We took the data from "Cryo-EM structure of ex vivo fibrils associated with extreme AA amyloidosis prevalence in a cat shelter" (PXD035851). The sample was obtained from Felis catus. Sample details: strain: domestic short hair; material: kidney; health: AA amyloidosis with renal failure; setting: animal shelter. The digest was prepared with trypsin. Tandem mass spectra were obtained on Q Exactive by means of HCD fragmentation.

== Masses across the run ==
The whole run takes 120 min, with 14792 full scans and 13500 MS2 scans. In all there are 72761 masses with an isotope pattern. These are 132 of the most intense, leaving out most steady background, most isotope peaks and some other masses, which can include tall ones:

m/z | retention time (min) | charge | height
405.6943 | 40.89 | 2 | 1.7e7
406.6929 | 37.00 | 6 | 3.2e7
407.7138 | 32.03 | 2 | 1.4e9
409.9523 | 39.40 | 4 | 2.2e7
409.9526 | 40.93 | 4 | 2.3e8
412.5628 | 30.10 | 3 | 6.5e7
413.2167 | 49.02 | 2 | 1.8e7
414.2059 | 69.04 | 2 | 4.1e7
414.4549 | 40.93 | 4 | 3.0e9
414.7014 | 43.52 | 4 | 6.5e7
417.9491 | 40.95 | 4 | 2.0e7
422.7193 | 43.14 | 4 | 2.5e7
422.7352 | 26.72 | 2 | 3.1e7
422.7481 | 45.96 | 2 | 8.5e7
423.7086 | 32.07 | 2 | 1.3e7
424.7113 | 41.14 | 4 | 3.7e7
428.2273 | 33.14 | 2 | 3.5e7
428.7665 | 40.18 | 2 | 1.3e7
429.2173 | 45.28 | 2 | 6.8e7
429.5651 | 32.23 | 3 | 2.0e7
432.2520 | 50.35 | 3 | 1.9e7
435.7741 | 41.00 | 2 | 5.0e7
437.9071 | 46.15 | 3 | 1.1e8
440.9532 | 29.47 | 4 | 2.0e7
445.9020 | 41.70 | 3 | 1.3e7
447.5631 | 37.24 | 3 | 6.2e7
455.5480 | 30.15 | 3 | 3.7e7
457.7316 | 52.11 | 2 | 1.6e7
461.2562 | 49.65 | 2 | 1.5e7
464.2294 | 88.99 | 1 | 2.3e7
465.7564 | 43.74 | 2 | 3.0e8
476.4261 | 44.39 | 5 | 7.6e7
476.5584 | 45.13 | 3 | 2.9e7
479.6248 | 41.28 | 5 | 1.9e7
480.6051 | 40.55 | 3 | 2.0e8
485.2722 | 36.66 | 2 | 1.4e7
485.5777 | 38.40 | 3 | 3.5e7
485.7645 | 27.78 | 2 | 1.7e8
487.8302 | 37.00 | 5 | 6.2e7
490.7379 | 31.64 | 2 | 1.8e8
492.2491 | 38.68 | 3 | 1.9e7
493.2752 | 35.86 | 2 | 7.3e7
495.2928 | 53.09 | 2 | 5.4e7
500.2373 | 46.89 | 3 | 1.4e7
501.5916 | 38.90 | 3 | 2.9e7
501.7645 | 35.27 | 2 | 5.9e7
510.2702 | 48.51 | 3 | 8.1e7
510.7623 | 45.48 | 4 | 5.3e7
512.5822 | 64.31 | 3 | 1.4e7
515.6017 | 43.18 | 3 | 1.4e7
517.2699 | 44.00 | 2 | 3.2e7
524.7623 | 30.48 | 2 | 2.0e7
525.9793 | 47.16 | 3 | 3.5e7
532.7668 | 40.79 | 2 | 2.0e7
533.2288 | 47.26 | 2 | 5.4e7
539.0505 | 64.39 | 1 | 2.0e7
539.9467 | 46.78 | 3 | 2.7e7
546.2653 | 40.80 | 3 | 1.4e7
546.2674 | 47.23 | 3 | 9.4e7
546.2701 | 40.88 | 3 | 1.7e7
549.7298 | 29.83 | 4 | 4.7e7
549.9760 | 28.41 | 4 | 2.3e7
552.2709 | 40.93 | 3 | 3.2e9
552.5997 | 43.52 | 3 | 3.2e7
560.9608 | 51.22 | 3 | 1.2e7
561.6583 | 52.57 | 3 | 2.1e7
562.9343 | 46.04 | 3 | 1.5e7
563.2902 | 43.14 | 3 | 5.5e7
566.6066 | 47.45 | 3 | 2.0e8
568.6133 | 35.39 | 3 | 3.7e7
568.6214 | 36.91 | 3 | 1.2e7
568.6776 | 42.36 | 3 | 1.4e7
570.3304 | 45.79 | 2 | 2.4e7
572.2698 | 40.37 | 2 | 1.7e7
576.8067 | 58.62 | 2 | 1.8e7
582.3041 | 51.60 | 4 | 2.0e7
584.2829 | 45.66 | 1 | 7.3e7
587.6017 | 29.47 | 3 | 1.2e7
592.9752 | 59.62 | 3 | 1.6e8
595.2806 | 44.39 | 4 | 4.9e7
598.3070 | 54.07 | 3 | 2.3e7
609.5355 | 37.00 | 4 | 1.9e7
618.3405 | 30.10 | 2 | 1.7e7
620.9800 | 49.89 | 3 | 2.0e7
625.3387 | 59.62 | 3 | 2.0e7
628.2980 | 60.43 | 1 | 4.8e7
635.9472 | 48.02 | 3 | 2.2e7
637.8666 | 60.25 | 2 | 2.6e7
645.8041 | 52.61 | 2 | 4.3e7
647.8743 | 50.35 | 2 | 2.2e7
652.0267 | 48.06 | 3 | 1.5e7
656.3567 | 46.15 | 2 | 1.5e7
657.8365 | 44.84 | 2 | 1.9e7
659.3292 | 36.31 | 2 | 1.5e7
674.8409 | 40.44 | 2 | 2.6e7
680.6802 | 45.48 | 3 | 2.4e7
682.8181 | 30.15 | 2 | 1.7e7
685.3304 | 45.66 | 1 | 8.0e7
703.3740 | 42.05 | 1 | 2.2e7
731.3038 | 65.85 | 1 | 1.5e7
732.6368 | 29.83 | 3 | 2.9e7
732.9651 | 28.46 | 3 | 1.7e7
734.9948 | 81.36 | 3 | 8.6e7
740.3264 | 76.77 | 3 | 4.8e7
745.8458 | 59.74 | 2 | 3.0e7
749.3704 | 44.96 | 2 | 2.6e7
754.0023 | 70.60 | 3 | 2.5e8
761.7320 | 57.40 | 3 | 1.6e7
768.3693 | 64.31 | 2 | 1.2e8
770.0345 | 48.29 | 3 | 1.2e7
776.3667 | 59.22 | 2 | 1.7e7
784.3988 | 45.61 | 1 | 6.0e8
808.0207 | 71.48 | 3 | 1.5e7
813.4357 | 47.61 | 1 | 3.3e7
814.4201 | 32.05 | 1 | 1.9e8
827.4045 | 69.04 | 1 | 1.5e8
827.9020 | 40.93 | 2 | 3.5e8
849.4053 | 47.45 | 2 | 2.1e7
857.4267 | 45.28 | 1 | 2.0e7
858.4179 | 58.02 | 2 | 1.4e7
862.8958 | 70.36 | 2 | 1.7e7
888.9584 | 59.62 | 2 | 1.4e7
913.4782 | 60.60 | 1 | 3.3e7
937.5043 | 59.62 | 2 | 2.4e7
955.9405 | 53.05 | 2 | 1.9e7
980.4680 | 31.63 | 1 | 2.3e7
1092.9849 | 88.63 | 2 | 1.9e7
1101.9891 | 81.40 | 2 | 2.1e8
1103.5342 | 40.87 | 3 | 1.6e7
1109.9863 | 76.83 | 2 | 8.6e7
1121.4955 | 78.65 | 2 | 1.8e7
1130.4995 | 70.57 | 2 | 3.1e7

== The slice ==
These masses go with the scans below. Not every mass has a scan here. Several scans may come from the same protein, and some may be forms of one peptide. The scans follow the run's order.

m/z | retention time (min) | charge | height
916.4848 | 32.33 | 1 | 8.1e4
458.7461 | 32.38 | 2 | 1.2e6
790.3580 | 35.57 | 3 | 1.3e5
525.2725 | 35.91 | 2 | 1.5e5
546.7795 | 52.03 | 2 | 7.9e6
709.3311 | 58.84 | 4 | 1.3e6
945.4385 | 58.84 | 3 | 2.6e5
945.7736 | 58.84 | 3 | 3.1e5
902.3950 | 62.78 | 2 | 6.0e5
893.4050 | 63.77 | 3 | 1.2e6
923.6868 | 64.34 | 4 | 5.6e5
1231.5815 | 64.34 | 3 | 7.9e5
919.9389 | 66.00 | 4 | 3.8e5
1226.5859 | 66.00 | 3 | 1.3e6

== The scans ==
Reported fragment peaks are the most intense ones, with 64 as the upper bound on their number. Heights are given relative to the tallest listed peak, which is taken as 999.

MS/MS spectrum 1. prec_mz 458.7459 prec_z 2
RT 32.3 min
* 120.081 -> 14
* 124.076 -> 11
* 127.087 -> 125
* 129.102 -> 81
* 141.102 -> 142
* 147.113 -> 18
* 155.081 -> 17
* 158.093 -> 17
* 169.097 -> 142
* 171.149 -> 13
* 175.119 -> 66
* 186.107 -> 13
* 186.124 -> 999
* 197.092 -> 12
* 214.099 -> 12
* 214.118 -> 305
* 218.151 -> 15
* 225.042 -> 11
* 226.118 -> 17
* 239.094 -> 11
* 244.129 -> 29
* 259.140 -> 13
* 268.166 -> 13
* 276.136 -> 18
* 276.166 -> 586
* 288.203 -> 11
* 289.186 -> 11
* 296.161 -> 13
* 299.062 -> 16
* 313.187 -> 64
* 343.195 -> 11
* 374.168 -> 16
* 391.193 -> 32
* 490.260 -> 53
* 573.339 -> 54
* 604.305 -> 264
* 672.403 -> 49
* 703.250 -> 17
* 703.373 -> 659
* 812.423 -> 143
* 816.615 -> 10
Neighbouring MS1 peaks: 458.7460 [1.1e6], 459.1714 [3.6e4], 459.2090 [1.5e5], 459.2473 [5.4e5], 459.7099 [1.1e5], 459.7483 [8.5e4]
Candidate sequences:
#1 NVVNVDTR (near certain)
Source protein: FMN hydroxy acid dehydrogenase domain-containing protein (HAO2, A0ABI8A0C7)
Fragment annotation:
m/z 158.093: y1-NH3
m/z 175.119: y1
m/z 186.124: a2
m/z 197.092: b2-NH3
m/z 214.118: b2
m/z 259.140: y2-NH3
m/z 276.166: y2
m/z 296.161: b3-NH3
m/z 313.187: b3
m/z 374.168: y3-NH3
m/z 391.193: y3
m/z 490.260: y4
m/z 604.305: y5
m/z 703.373: y6

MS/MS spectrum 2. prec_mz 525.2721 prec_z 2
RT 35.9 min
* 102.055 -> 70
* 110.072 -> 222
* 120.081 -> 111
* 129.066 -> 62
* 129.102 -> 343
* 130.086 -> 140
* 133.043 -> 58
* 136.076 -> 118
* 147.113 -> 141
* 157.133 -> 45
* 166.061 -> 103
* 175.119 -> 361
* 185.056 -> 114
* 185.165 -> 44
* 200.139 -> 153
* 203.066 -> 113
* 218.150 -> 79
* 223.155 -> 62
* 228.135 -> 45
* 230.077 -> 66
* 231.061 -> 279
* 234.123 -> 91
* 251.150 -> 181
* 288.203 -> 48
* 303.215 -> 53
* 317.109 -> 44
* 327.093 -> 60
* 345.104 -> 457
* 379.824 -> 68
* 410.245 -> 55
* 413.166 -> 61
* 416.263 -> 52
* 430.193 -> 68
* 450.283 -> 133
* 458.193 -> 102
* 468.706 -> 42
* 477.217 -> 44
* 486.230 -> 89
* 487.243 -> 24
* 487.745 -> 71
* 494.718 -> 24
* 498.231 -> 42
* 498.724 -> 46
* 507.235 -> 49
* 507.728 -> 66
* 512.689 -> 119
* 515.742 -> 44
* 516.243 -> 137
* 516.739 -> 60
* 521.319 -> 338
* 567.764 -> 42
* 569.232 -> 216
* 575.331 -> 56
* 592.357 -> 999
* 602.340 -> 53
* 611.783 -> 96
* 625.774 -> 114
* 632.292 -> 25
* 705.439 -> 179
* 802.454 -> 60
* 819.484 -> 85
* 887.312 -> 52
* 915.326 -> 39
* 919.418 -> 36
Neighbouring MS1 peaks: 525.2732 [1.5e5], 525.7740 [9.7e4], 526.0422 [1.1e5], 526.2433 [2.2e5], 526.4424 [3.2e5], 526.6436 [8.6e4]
Candidate sequences:
#1 DDNIAAFKR (near certain)
Source protein: FMN hydroxy acid dehydrogenase domain-containing protein (HAO2, A0ABI8A0C7)
Fragment annotation:
m/z 120.081: immonium F
m/z 175.119: y1
m/z 200.139: internal NI-CO
m/z 203.066: a2
m/z 228.135: internal NI
m/z 230.077: internal DN
m/z 231.061: b2
m/z 303.215: y2
m/z 317.109: a3
m/z 327.093: b3-H2O
m/z 345.104: b3
m/z 410.245: y7++
m/z 430.193: a4
m/z 450.283: y3
m/z 458.193: b4
m/z 521.319: y4
m/z 575.331: y5-NH3
m/z 592.357: y5
m/z 705.439: y6
m/z 802.454: y7-NH3
m/z 819.484: y7

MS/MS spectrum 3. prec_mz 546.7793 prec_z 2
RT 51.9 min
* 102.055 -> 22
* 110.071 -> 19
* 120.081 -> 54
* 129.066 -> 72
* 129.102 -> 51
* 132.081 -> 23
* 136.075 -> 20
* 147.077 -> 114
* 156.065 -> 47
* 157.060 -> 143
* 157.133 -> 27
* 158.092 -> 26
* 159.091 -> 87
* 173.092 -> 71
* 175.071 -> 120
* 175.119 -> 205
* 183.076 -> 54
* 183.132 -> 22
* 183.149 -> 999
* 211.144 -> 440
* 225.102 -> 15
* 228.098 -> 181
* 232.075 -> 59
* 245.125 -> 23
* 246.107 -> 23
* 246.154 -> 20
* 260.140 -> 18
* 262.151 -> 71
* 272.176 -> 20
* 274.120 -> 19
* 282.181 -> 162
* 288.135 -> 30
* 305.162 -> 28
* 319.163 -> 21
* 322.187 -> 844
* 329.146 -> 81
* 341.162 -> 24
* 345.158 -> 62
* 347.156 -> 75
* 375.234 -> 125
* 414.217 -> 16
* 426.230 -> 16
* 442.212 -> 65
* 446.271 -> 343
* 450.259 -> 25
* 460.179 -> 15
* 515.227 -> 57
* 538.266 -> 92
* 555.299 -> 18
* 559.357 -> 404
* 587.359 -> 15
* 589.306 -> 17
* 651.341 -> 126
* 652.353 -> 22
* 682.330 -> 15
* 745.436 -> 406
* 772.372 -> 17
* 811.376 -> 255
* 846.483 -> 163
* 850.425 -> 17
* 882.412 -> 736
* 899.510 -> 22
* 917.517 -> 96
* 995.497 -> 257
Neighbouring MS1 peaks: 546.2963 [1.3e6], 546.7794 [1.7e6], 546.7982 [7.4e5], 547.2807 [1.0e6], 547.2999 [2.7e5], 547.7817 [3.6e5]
Candidate sequences:
#1 PLAC[Carbamidomethyl]LTDFR (near certain)
Source protein: FMN hydroxy acid dehydrogenase domain-containing protein (HAO2, A0ABI8A0C7)
Fragment annotation:
m/z 120.081: immonium F
m/z 158.092: y1-NH3
m/z 175.119: y1
m/z 183.149: a2
m/z 211.144: b2
m/z 232.075: internal AC[Carbamidomethyl]
m/z 274.120: internal C[Carbamidomethyl]L
m/z 282.181: b3
m/z 305.162: y2-NH3
m/z 322.187: y2
m/z 345.158: internal LAC[Carbamidomethyl]
m/z 414.217: a4
m/z 442.212: b4
m/z 538.266: y4
m/z 555.299: b5
m/z 651.341: y5
m/z 811.376: y6
m/z 882.412: y7
m/z 995.497: y8

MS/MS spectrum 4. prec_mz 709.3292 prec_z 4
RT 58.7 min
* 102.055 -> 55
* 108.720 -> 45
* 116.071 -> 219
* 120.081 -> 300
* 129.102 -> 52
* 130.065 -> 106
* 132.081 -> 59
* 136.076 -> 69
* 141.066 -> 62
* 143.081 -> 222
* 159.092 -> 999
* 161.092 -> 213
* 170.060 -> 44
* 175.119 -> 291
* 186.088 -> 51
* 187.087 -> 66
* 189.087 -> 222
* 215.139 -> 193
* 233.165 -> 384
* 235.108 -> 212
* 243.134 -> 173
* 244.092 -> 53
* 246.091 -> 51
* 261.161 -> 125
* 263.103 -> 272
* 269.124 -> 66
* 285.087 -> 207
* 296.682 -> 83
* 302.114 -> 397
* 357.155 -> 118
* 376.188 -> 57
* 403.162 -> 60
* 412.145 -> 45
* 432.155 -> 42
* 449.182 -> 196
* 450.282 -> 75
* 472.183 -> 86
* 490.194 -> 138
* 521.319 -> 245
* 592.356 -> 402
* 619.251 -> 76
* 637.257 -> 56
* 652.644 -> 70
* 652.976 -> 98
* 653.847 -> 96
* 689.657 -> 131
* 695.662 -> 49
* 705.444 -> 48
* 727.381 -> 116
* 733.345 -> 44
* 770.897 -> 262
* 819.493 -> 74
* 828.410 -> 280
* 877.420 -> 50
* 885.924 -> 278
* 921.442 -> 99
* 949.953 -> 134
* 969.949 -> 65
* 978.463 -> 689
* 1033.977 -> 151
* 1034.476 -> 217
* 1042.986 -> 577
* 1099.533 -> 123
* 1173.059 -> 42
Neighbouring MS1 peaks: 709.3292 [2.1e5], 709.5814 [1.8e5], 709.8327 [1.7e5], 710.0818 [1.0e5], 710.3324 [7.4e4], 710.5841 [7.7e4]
Compared with scan 2, the neutral mass is about 1784.76 Da heavier. The peaks in common include scan 2's y1, y3, y4, y5 and y6.
Candidate sequences:
#1 STWDFIEGGADDSFTRDDNIAAFKR (near certain)
Source protein: FMN hydroxy acid dehydrogenase domain-containing protein (HAO2, A0ABI8A0C7)
Fragment annotation:
m/z 102.055: immonium E
m/z 120.081: immonium F
m/z 143.081: internal AA
m/z 159.092: immonium W
m/z 161.092: a2
m/z 175.119: y1
m/z 186.088: internal GGA
m/z 189.087: b2
m/z 215.139: internal IE-CO
m/z 235.108: internal SF
m/z 243.134: internal IE
m/z 244.092: internal EGG
m/z 261.161: y4++
m/z 263.103: internal DF
m/z 296.682: y5++
m/z 302.114: internal WD
m/z 357.155: b3-H2O
m/z 376.188: internal DFI
m/z 403.162: internal TWD
m/z 449.182: internal WDF
m/z 450.282: y3
m/z 472.183: b4-H2O
m/z 490.194: b4
m/z 521.319: y4
m/z 592.356: y5
m/z 619.251: b5-H2O
m/z 637.257: b5
m/z 652.644: y18+++
m/z 652.976: y18+++ 13C
m/z 653.847: y11++
m/z 695.662: y19+++
m/z 705.444: y6
m/z 727.381: y12++
m/z 770.897: y13++
m/z 828.410: y14++
m/z 885.924: y15++
m/z 921.442: y16++
m/z 949.953: y17++
m/z 969.949: y18-NH3++
m/z 978.463: y18++
m/z 1033.977: y19-H2O++
m/z 1034.476: y19-NH3++
m/z 1042.986: y19++
m/z 1099.533: y20++
m/z 1173.059: y21++

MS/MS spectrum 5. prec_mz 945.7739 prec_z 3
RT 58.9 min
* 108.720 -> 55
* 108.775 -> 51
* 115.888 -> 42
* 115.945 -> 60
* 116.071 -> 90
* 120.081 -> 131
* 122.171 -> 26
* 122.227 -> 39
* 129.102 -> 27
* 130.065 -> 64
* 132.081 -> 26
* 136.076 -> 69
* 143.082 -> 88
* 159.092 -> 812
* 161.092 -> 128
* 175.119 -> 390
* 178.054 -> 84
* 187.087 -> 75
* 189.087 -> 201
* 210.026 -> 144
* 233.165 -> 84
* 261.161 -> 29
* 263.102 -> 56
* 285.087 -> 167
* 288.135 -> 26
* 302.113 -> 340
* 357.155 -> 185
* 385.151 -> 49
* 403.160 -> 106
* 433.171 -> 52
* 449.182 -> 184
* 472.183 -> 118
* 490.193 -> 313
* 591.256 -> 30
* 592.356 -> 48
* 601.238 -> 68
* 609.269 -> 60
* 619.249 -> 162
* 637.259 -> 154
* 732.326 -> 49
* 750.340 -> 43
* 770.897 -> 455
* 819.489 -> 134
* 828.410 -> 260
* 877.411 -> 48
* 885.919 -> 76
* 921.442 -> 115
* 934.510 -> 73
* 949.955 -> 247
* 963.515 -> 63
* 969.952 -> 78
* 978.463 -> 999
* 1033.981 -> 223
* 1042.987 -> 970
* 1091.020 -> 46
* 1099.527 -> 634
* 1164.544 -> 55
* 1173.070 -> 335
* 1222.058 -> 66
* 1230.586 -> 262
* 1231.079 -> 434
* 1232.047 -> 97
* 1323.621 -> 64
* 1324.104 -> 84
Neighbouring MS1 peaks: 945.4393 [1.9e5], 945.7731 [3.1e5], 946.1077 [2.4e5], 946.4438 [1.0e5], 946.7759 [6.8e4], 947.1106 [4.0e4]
Candidate sequences:
#1 STWDFIEGGADDSFTRDDNIAAFKR via the M+1 peak (near certain)
Source protein: FMN hydroxy acid dehydrogenase domain-containing protein (HAO2, A0ABI8A0C7)
Fragment annotation:
m/z 120.081: immonium F
m/z 143.082: internal AA
m/z 159.092: immonium W
m/z 161.092: a2
m/z 175.119: y1
m/z 189.087: b2
m/z 261.161: y4++
m/z 263.102: internal DF
m/z 288.135: internal TW
m/z 302.113: internal WD
m/z 357.155: b3-H2O
m/z 385.151: internal TWD-H2O
m/z 403.160: internal TWD
m/z 449.182: internal WDF
m/z 472.183: b4-H2O
m/z 490.193: b4
m/z 592.356: y5
m/z 609.269: a5
m/z 619.249: b5-H2O
m/z 637.259: b5
m/z 732.326: b6-H2O
m/z 750.340: b6
m/z 770.897: y13++
m/z 819.489: y7
m/z 828.410: y14++
m/z 877.411: y15-NH3++
m/z 885.919: y15++
m/z 921.442: y16++
m/z 934.510: y8
m/z 949.955: y17++
m/z 969.952: y18-NH3++
m/z 978.463: y18++
m/z 1033.981: y19-H2O++
m/z 1042.987: y19++
m/z 1091.020: y20-NH3++
m/z 1099.527: y20++
m/z 1164.544: y21-NH3++
m/z 1173.070: y21++
m/z 1222.058: y22-NH3++
m/z 1230.586: y22++
m/z 1231.079: y22++ 13C
m/z 1323.621: y23++

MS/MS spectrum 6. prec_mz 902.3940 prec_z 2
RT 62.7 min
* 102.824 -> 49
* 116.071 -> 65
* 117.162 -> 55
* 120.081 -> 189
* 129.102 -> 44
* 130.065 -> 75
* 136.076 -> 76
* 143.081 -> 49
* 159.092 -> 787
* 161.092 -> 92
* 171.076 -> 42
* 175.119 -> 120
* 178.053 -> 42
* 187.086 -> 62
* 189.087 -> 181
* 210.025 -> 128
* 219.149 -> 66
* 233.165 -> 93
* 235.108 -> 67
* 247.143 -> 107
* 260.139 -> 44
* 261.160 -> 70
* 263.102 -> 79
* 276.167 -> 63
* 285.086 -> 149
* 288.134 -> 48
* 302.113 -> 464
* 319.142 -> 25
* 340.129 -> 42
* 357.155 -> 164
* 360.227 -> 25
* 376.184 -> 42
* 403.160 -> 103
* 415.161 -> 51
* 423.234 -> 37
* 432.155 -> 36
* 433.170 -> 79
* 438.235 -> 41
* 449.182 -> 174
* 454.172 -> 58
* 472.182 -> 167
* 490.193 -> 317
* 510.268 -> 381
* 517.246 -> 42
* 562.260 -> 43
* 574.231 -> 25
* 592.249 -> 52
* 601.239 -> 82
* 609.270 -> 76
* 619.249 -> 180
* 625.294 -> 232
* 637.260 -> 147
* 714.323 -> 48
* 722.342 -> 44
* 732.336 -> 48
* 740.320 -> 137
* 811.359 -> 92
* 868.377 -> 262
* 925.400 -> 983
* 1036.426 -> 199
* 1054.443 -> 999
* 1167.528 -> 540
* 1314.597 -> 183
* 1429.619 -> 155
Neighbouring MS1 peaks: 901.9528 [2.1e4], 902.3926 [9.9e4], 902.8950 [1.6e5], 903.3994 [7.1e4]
Against scan 4, the neutral mass is about 1030.51 Da lighter. Shared peaks include that scan's b2, b4, b5 and y1.
Candidate sequences:
#1 STWDFIEGGADDSFTR (near certain)
Source protein: FMN hydroxy acid dehydrogenase domain-containing protein (HAO2, A0ABI8A0C7)
Fragment annotation:
m/z 120.081: immonium F
m/z 159.092: immonium W
m/z 161.092: a2
m/z 171.076: b2-H2O
m/z 175.119: y1
m/z 189.087: b2
m/z 233.165: internal FI-CO
m/z 235.108: internal SF
m/z 260.139: internal TW-CO
m/z 261.160: internal FI
m/z 263.102: internal DF
m/z 276.167: y2
m/z 288.134: internal TW
m/z 302.113: internal WD
m/z 357.155: b3-H2O
m/z 376.184: internal DFI
m/z 403.160: internal TWD
m/z 423.234: y3
m/z 449.182: internal WDF
m/z 472.182: b4-H2O
m/z 490.193: b4
m/z 510.268: y4
m/z 609.270: a5
m/z 619.249: b5-H2O
m/z 625.294: y5
m/z 637.260: b5
m/z 732.336: b6-H2O
m/z 740.320: y6
m/z 811.359: y7
m/z 868.377: y8
m/z 925.400: y9
m/z 1036.426: y10-H2O
m/z 1054.443: y10
m/z 1167.528: y11
m/z 1314.597: y12
m/z 1429.619: y13

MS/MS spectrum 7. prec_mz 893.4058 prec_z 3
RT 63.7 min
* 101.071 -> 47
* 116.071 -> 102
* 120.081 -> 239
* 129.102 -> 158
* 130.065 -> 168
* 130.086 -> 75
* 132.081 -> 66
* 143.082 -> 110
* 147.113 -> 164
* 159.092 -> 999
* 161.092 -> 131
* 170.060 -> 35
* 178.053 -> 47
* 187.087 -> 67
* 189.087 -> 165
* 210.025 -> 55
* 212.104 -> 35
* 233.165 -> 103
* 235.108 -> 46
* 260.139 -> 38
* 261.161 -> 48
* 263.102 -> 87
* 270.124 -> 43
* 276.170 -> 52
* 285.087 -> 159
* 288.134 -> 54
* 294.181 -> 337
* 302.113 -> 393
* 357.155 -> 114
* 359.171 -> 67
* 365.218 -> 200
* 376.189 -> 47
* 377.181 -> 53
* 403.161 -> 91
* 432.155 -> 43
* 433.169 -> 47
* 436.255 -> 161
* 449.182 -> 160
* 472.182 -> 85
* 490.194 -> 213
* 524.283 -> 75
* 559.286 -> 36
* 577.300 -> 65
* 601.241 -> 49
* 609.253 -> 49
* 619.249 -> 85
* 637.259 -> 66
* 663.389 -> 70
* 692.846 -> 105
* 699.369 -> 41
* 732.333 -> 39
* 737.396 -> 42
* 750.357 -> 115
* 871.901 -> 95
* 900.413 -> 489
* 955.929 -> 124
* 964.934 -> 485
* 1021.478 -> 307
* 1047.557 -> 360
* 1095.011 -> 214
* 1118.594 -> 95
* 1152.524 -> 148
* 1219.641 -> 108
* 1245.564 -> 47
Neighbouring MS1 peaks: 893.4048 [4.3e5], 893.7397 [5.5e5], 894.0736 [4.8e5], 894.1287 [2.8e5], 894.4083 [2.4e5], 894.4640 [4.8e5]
Relative to scan 4, this peptide measures about 156.09 Da lighter. Recurring here: scan 4's b2, b4 and b5. Moved by the same mass, divided by the ion's charge: scan 4's y3 to 294.181 (y2 here), y4 to 365.218 (y3 here), y5 to 436.255 (y4 here), y13++ to 692.846 (y12++ here), y17++ to 871.901 (y16++ here).
Candidate sequences:
#1 STWDFIEGGADDSFTRDDNIAAFK (near certain)
Source protein: FMN hydroxy acid dehydrogenase domain-containing protein (HAO2, A0ABI8A0C7)
Fragment annotation:
m/z 120.081: immonium F
m/z 129.102: y1-H2O
m/z 130.086: y1-NH3
m/z 143.082: internal AA
m/z 147.113: y1
m/z 159.092: immonium W
m/z 161.092: a2
m/z 189.087: b2
m/z 233.165: internal FI-CO
m/z 235.108: internal SF
m/z 260.139: internal TW-CO
m/z 261.161: internal FI
m/z 263.102: internal DF
m/z 270.124: internal TW-H2O
m/z 276.170: y2-H2O
m/z 288.134: internal TW
m/z 294.181: y2
m/z 302.113: internal WD
m/z 357.155: b3-H2O
m/z 365.218: y3
m/z 376.189: internal DFI
m/z 403.161: internal TWD
m/z 436.255: y4
m/z 449.182: internal WDF
m/z 472.182: b4-H2O
m/z 490.194: b4
m/z 619.249: b5-H2O
m/z 637.259: b5
m/z 692.846: y12++
m/z 732.333: b6-H2O
m/z 871.901: y16++
m/z 900.413: y17++
m/z 955.929: y18-H2O++
m/z 964.934: y18++
m/z 1021.478: y19++
m/z 1095.011: y20++
m/z 1152.524: y21++
m/z 1245.564: y22++

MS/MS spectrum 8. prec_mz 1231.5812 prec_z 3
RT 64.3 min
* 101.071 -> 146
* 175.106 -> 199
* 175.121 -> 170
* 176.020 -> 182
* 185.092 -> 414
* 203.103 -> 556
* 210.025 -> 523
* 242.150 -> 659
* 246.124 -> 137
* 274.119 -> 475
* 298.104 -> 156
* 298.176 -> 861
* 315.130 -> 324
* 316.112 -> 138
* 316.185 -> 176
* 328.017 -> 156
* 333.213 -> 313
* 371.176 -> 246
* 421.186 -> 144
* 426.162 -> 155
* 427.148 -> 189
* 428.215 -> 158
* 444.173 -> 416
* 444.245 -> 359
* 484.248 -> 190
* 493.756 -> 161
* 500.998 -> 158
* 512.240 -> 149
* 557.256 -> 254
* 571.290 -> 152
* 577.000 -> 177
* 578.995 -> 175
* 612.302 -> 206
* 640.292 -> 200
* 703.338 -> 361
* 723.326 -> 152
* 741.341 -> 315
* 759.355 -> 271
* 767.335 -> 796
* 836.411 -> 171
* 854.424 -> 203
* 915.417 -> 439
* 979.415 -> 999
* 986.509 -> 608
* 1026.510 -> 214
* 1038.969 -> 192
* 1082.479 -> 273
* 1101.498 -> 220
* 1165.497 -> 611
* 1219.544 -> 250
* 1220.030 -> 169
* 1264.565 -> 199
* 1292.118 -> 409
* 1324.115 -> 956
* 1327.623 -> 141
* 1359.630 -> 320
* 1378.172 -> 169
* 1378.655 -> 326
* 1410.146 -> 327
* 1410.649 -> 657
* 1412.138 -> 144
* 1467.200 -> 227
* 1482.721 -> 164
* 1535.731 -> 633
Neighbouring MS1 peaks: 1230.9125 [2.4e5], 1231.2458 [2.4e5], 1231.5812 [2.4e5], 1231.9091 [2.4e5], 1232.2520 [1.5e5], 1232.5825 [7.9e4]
Candidate sequences:
#1 TTIQGEEITAPIC[Carbamidomethyl]ISPTGFHC[Carbamidomethyl]LVWPDGEM[Oxidation]STAR via the M+2 peak (very likely)
Source protein: FMN hydroxy acid dehydrogenase domain-containing protein (HAO2, A0ABI8A0C7)
Fragment annotation:
m/z 101.071: immonium Q
m/z 175.106: a2
m/z 175.121: y1
m/z 185.092: b2-H2O
m/z 203.103: b2
m/z 242.150: internal IQ
m/z 298.104: internal GEE-H2O
m/z 298.176: b3-H2O
m/z 315.130: internal QGE
m/z 316.112: internal GEE
m/z 316.185: b3
m/z 371.176: internal PIC[Carbamidomethyl]
m/z 428.215: internal IQGE
m/z 444.173: internal QGEE
m/z 444.245: b4
m/z 571.290: internal PIC[Carbamidomethyl]IS
m/z 612.302: b6-H2O
m/z 703.338: y7-CH4SO
m/z 741.341: b7-H2O
m/z 759.355: b7
m/z 767.335: y7
m/z 854.424: b8-H2O
m/z 915.417: y9-CH4SO
m/z 979.415: y9
m/z 1026.510: b10-H2O
m/z 1038.969: y18++
m/z 1082.479: y19++
m/z 1101.498: y10-CH4SO
m/z 1165.497: y10
m/z 1264.565: y11
m/z 1292.118: y23-CH4SO++
m/z 1324.115: y23++
m/z 1327.623: y24-CH4SO++
m/z 1359.630: y24++
m/z 1410.146: y25++
m/z 1410.649: y25++ 13C

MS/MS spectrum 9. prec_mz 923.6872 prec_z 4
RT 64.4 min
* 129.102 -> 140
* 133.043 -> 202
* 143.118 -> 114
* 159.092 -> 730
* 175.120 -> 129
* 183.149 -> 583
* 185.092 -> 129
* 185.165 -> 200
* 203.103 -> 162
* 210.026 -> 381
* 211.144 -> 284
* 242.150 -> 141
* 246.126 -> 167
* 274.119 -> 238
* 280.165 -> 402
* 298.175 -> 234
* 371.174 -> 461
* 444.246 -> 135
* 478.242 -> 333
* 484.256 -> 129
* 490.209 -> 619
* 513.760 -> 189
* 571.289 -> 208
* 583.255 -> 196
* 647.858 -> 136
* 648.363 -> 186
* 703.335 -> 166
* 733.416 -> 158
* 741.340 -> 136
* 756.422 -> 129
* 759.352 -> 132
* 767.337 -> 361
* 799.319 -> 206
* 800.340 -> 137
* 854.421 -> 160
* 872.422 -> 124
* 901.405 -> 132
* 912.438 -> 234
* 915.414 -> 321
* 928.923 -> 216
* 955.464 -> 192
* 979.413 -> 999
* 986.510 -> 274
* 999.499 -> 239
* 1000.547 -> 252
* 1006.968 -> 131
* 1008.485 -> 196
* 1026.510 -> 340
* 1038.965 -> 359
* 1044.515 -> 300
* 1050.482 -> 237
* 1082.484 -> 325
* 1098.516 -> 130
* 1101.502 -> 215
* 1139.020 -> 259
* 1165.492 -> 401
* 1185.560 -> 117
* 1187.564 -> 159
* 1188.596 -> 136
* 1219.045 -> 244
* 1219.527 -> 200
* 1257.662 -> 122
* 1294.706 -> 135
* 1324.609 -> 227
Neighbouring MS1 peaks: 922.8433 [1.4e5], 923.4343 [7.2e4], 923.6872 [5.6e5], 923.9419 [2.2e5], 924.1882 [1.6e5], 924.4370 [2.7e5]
Candidate sequences:
#1 TTIQGEEITAPIC[Carbamidomethyl]ISPTGFHC[Carbamidomethyl]LVWPDGEM[Oxidation]STAR via the M+1 peak (very likely)
Source protein: FMN hydroxy acid dehydrogenase domain-containing protein (HAO2, A0ABI8A0C7)
Fragment annotation:
m/z 133.043: immonium C(cam)
m/z 159.092: immonium W
m/z 175.120: y1
m/z 183.149: internal PI-CO
m/z 185.092: b2-H2O
m/z 203.103: b2
m/z 211.144: internal PI
m/z 242.150: internal IQ
m/z 298.175: b3-H2O
m/z 371.174: internal PIC[Carbamidomethyl]
m/z 444.246: b4
m/z 484.256: internal PIC[Carbamidomethyl]I
m/z 490.209: y9++
m/z 571.289: internal PIC[Carbamidomethyl]IS
m/z 583.255: y10++
m/z 703.335: y7-CH4SO
m/z 741.340: b7-H2O
m/z 759.352: b7
m/z 767.337: y7
m/z 854.421: b8-H2O
m/z 872.422: b8
m/z 915.414: y9-CH4SO
m/z 955.464: b9-H2O
m/z 979.413: y9
m/z 1006.968: y18-CH4SO++
m/z 1026.510: b10-H2O
m/z 1038.965: y18++
m/z 1044.515: b10
m/z 1050.482: y19-CH4SO++
m/z 1082.484: y19++
m/z 1101.502: y10-CH4SO
m/z 1139.020: y20++
m/z 1165.492: y10
m/z 1219.045: y21++

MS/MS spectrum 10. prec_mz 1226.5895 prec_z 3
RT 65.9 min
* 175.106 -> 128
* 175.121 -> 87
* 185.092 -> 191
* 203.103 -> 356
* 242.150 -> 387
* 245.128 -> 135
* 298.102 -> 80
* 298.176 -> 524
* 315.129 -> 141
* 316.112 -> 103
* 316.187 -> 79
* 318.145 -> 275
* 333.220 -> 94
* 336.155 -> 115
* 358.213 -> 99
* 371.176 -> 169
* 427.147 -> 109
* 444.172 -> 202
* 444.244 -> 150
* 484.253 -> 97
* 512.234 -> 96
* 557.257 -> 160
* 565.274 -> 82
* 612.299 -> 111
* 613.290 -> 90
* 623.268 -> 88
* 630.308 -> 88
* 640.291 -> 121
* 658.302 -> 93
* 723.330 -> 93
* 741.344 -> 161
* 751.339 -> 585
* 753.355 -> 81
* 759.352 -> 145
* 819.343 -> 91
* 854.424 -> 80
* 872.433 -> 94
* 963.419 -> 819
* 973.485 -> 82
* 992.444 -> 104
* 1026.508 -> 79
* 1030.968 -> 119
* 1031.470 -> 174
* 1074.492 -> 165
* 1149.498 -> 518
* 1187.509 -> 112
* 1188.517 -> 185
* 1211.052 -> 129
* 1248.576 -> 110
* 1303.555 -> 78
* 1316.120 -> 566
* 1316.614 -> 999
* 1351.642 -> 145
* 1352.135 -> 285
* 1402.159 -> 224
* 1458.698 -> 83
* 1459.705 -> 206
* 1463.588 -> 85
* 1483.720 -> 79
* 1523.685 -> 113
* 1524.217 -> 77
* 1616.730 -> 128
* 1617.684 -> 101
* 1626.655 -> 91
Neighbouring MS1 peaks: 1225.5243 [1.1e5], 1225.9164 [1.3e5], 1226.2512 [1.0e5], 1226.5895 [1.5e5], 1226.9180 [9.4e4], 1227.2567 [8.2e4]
Candidate sequences:
#1 TTIQGEEITAPIC[Carbamidomethyl]ISPTGFHC[Carbamidomethyl]LVWPDGEMSTAR via the M+3 peak (near certain)
Source protein: FMN hydroxy acid dehydrogenase domain-containing protein (HAO2, A0ABI8A0C7)
Fragment annotation:
m/z 175.106: a2
m/z 175.121: y1
m/z 185.092: b2-H2O
m/z 203.103: b2
m/z 242.150: internal IQ
m/z 298.102: internal GEE-H2O
m/z 298.176: b3-H2O
m/z 315.129: internal QGE
m/z 316.112: internal GEE
m/z 316.187: b3
m/z 371.176: internal PIC[Carbamidomethyl]
m/z 444.172: internal QGEE
m/z 444.244: b4
m/z 565.274: y5
m/z 612.299: b6-H2O
m/z 613.290: b6-NH3
m/z 630.308: b6
m/z 741.344: b7-H2O
m/z 751.339: y7
m/z 759.352: b7
m/z 854.424: b8-H2O
m/z 872.433: b8
m/z 963.419: y9
m/z 973.485: b9
m/z 1026.508: b10-H2O
m/z 1030.968: y18++
m/z 1031.470: y18++ 13C
m/z 1074.492: y19++
m/z 1149.498: y10
m/z 1211.052: y21++
m/z 1248.576: y11
m/z 1316.120: y23++
m/z 1316.614: y23++ 13C
m/z 1351.642: y24++
m/z 1352.135: y24++ 13C
m/z 1402.159: y25++
m/z 1458.698: y26++

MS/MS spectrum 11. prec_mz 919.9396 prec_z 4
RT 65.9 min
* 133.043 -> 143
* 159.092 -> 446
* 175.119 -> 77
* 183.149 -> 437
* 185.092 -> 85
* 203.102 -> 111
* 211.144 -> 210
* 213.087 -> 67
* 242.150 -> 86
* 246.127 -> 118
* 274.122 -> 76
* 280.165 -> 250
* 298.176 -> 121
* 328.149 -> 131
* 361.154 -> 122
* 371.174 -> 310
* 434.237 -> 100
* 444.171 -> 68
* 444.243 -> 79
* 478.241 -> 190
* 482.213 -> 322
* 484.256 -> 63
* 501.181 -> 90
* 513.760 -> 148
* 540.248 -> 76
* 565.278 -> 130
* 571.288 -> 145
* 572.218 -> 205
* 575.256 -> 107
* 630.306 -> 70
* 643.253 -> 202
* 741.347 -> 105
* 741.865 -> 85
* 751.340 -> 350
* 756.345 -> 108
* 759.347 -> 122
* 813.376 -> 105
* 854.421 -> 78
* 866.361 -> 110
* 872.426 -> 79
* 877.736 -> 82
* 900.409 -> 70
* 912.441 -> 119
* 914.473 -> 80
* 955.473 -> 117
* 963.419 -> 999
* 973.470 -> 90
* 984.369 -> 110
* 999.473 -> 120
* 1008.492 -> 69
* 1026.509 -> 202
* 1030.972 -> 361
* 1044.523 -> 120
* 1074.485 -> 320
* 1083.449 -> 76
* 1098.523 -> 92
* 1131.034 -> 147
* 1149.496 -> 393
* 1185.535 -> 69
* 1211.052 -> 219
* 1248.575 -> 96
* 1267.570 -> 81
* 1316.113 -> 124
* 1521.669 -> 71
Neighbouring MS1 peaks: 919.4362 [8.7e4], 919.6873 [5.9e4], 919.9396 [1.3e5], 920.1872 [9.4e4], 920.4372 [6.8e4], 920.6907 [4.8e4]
Candidate sequences:
#1 TTIQGEEITAPIC[Carbamidomethyl]ISPTGFHC[Carbamidomethyl]LVWPDGEMSTAR via the M+2 peak (near certain)
Source protein: FMN hydroxy acid dehydrogenase domain-containing protein (HAO2, A0ABI8A0C7)
Fragment annotation:
m/z 133.043: immonium C(cam)
m/z 159.092: immonium W
m/z 175.119: y1
m/z 183.149: internal PI-CO
m/z 185.092: b2-H2O
m/z 203.102: b2
m/z 211.144: internal PI
m/z 213.087: internal PD
m/z 242.150: internal IQ
m/z 246.127: internal IC[Carbamidomethyl]-CO
m/z 274.122: internal IC[Carbamidomethyl]
m/z 298.176: b3-H2O
m/z 361.154: internal C[Carbamidomethyl]IS
m/z 371.174: internal PIC[Carbamidomethyl]
m/z 434.237: y4
m/z 444.171: internal QGEE
m/z 444.243: b4
m/z 482.213: y9++
m/z 484.256: internal PIC[Carbamidomethyl]I
m/z 565.278: y5
m/z 571.288: internal PIC[Carbamidomethyl]IS
m/z 575.256: y10++
m/z 630.306: b6
m/z 741.347: b7-H2O
m/z 751.340: y7
m/z 759.347: b7
m/z 854.421: b8-H2O
m/z 866.361: y8
m/z 872.426: b8
m/z 877.736: y23+++
m/z 955.473: b9-H2O
m/z 963.419: y9
m/z 973.470: b9
m/z 1026.509: b10-H2O
m/z 1030.972: y18++
m/z 1044.523: b10
m/z 1074.485: y19++
m/z 1131.034: y20++
m/z 1149.496: y10
m/z 1211.052: y21++
m/z 1248.575: y11
m/z 1267.570: y22++
m/z 1316.113: y23++
m/z 1521.669: y13

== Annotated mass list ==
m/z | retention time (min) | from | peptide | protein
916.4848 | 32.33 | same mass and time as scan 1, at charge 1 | NVVNVDTR | HAO2
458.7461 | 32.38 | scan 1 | NVVNVDTR | HAO2
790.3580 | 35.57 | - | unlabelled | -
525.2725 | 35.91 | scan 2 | DDNIAAFKR | HAO2
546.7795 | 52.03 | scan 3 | PLAC[Carbamidomethyl]LTDFR | HAO2
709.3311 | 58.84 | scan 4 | STWDFIEGGADDSFTRDDNIAAFKR | HAO2
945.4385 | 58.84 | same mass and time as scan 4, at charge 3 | STWDFIEGGADDSFTRDDNIAAFKR | HAO2
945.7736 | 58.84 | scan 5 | STWDFIEGGADDSFTRDDNIAAFKR via the M+1 peak | HAO2
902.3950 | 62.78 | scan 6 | STWDFIEGGADDSFTR | HAO2
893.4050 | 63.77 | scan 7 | STWDFIEGGADDSFTRDDNIAAFK | HAO2
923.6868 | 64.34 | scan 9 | TTIQGEEITAPIC[Carbamidomethyl]ISPTGFHC[Carbamidomethyl]LVWPDGEM[Oxidation]STAR via the M+1 peak | HAO2
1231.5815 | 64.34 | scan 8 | TTIQGEEITAPIC[Carbamidomethyl]ISPTGFHC[Carbamidomethyl]LVWPDGEM[Oxidation]STAR via the M+2 peak | HAO2
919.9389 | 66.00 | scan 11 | TTIQGEEITAPIC[Carbamidomethyl]ISPTGFHC[Carbamidomethyl]LVWPDGEMSTAR via the M+2 peak | HAO2
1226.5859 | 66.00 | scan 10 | TTIQGEEITAPIC[Carbamidomethyl]ISPTGFHC[Carbamidomethyl]LVWPDGEMSTAR via the M+3 peak | HAO2

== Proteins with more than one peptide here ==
- Scans 1, 2, 3, 4, 5, 6, 7, 8, 9, 10 and 11: 7 peptides of FMN hydroxy acid dehydrogenase domain-containing protein (HAO2, A0ABI8A0C7). These scans cover residues 25-33, 43-67 and 77-117 of its 376 residues.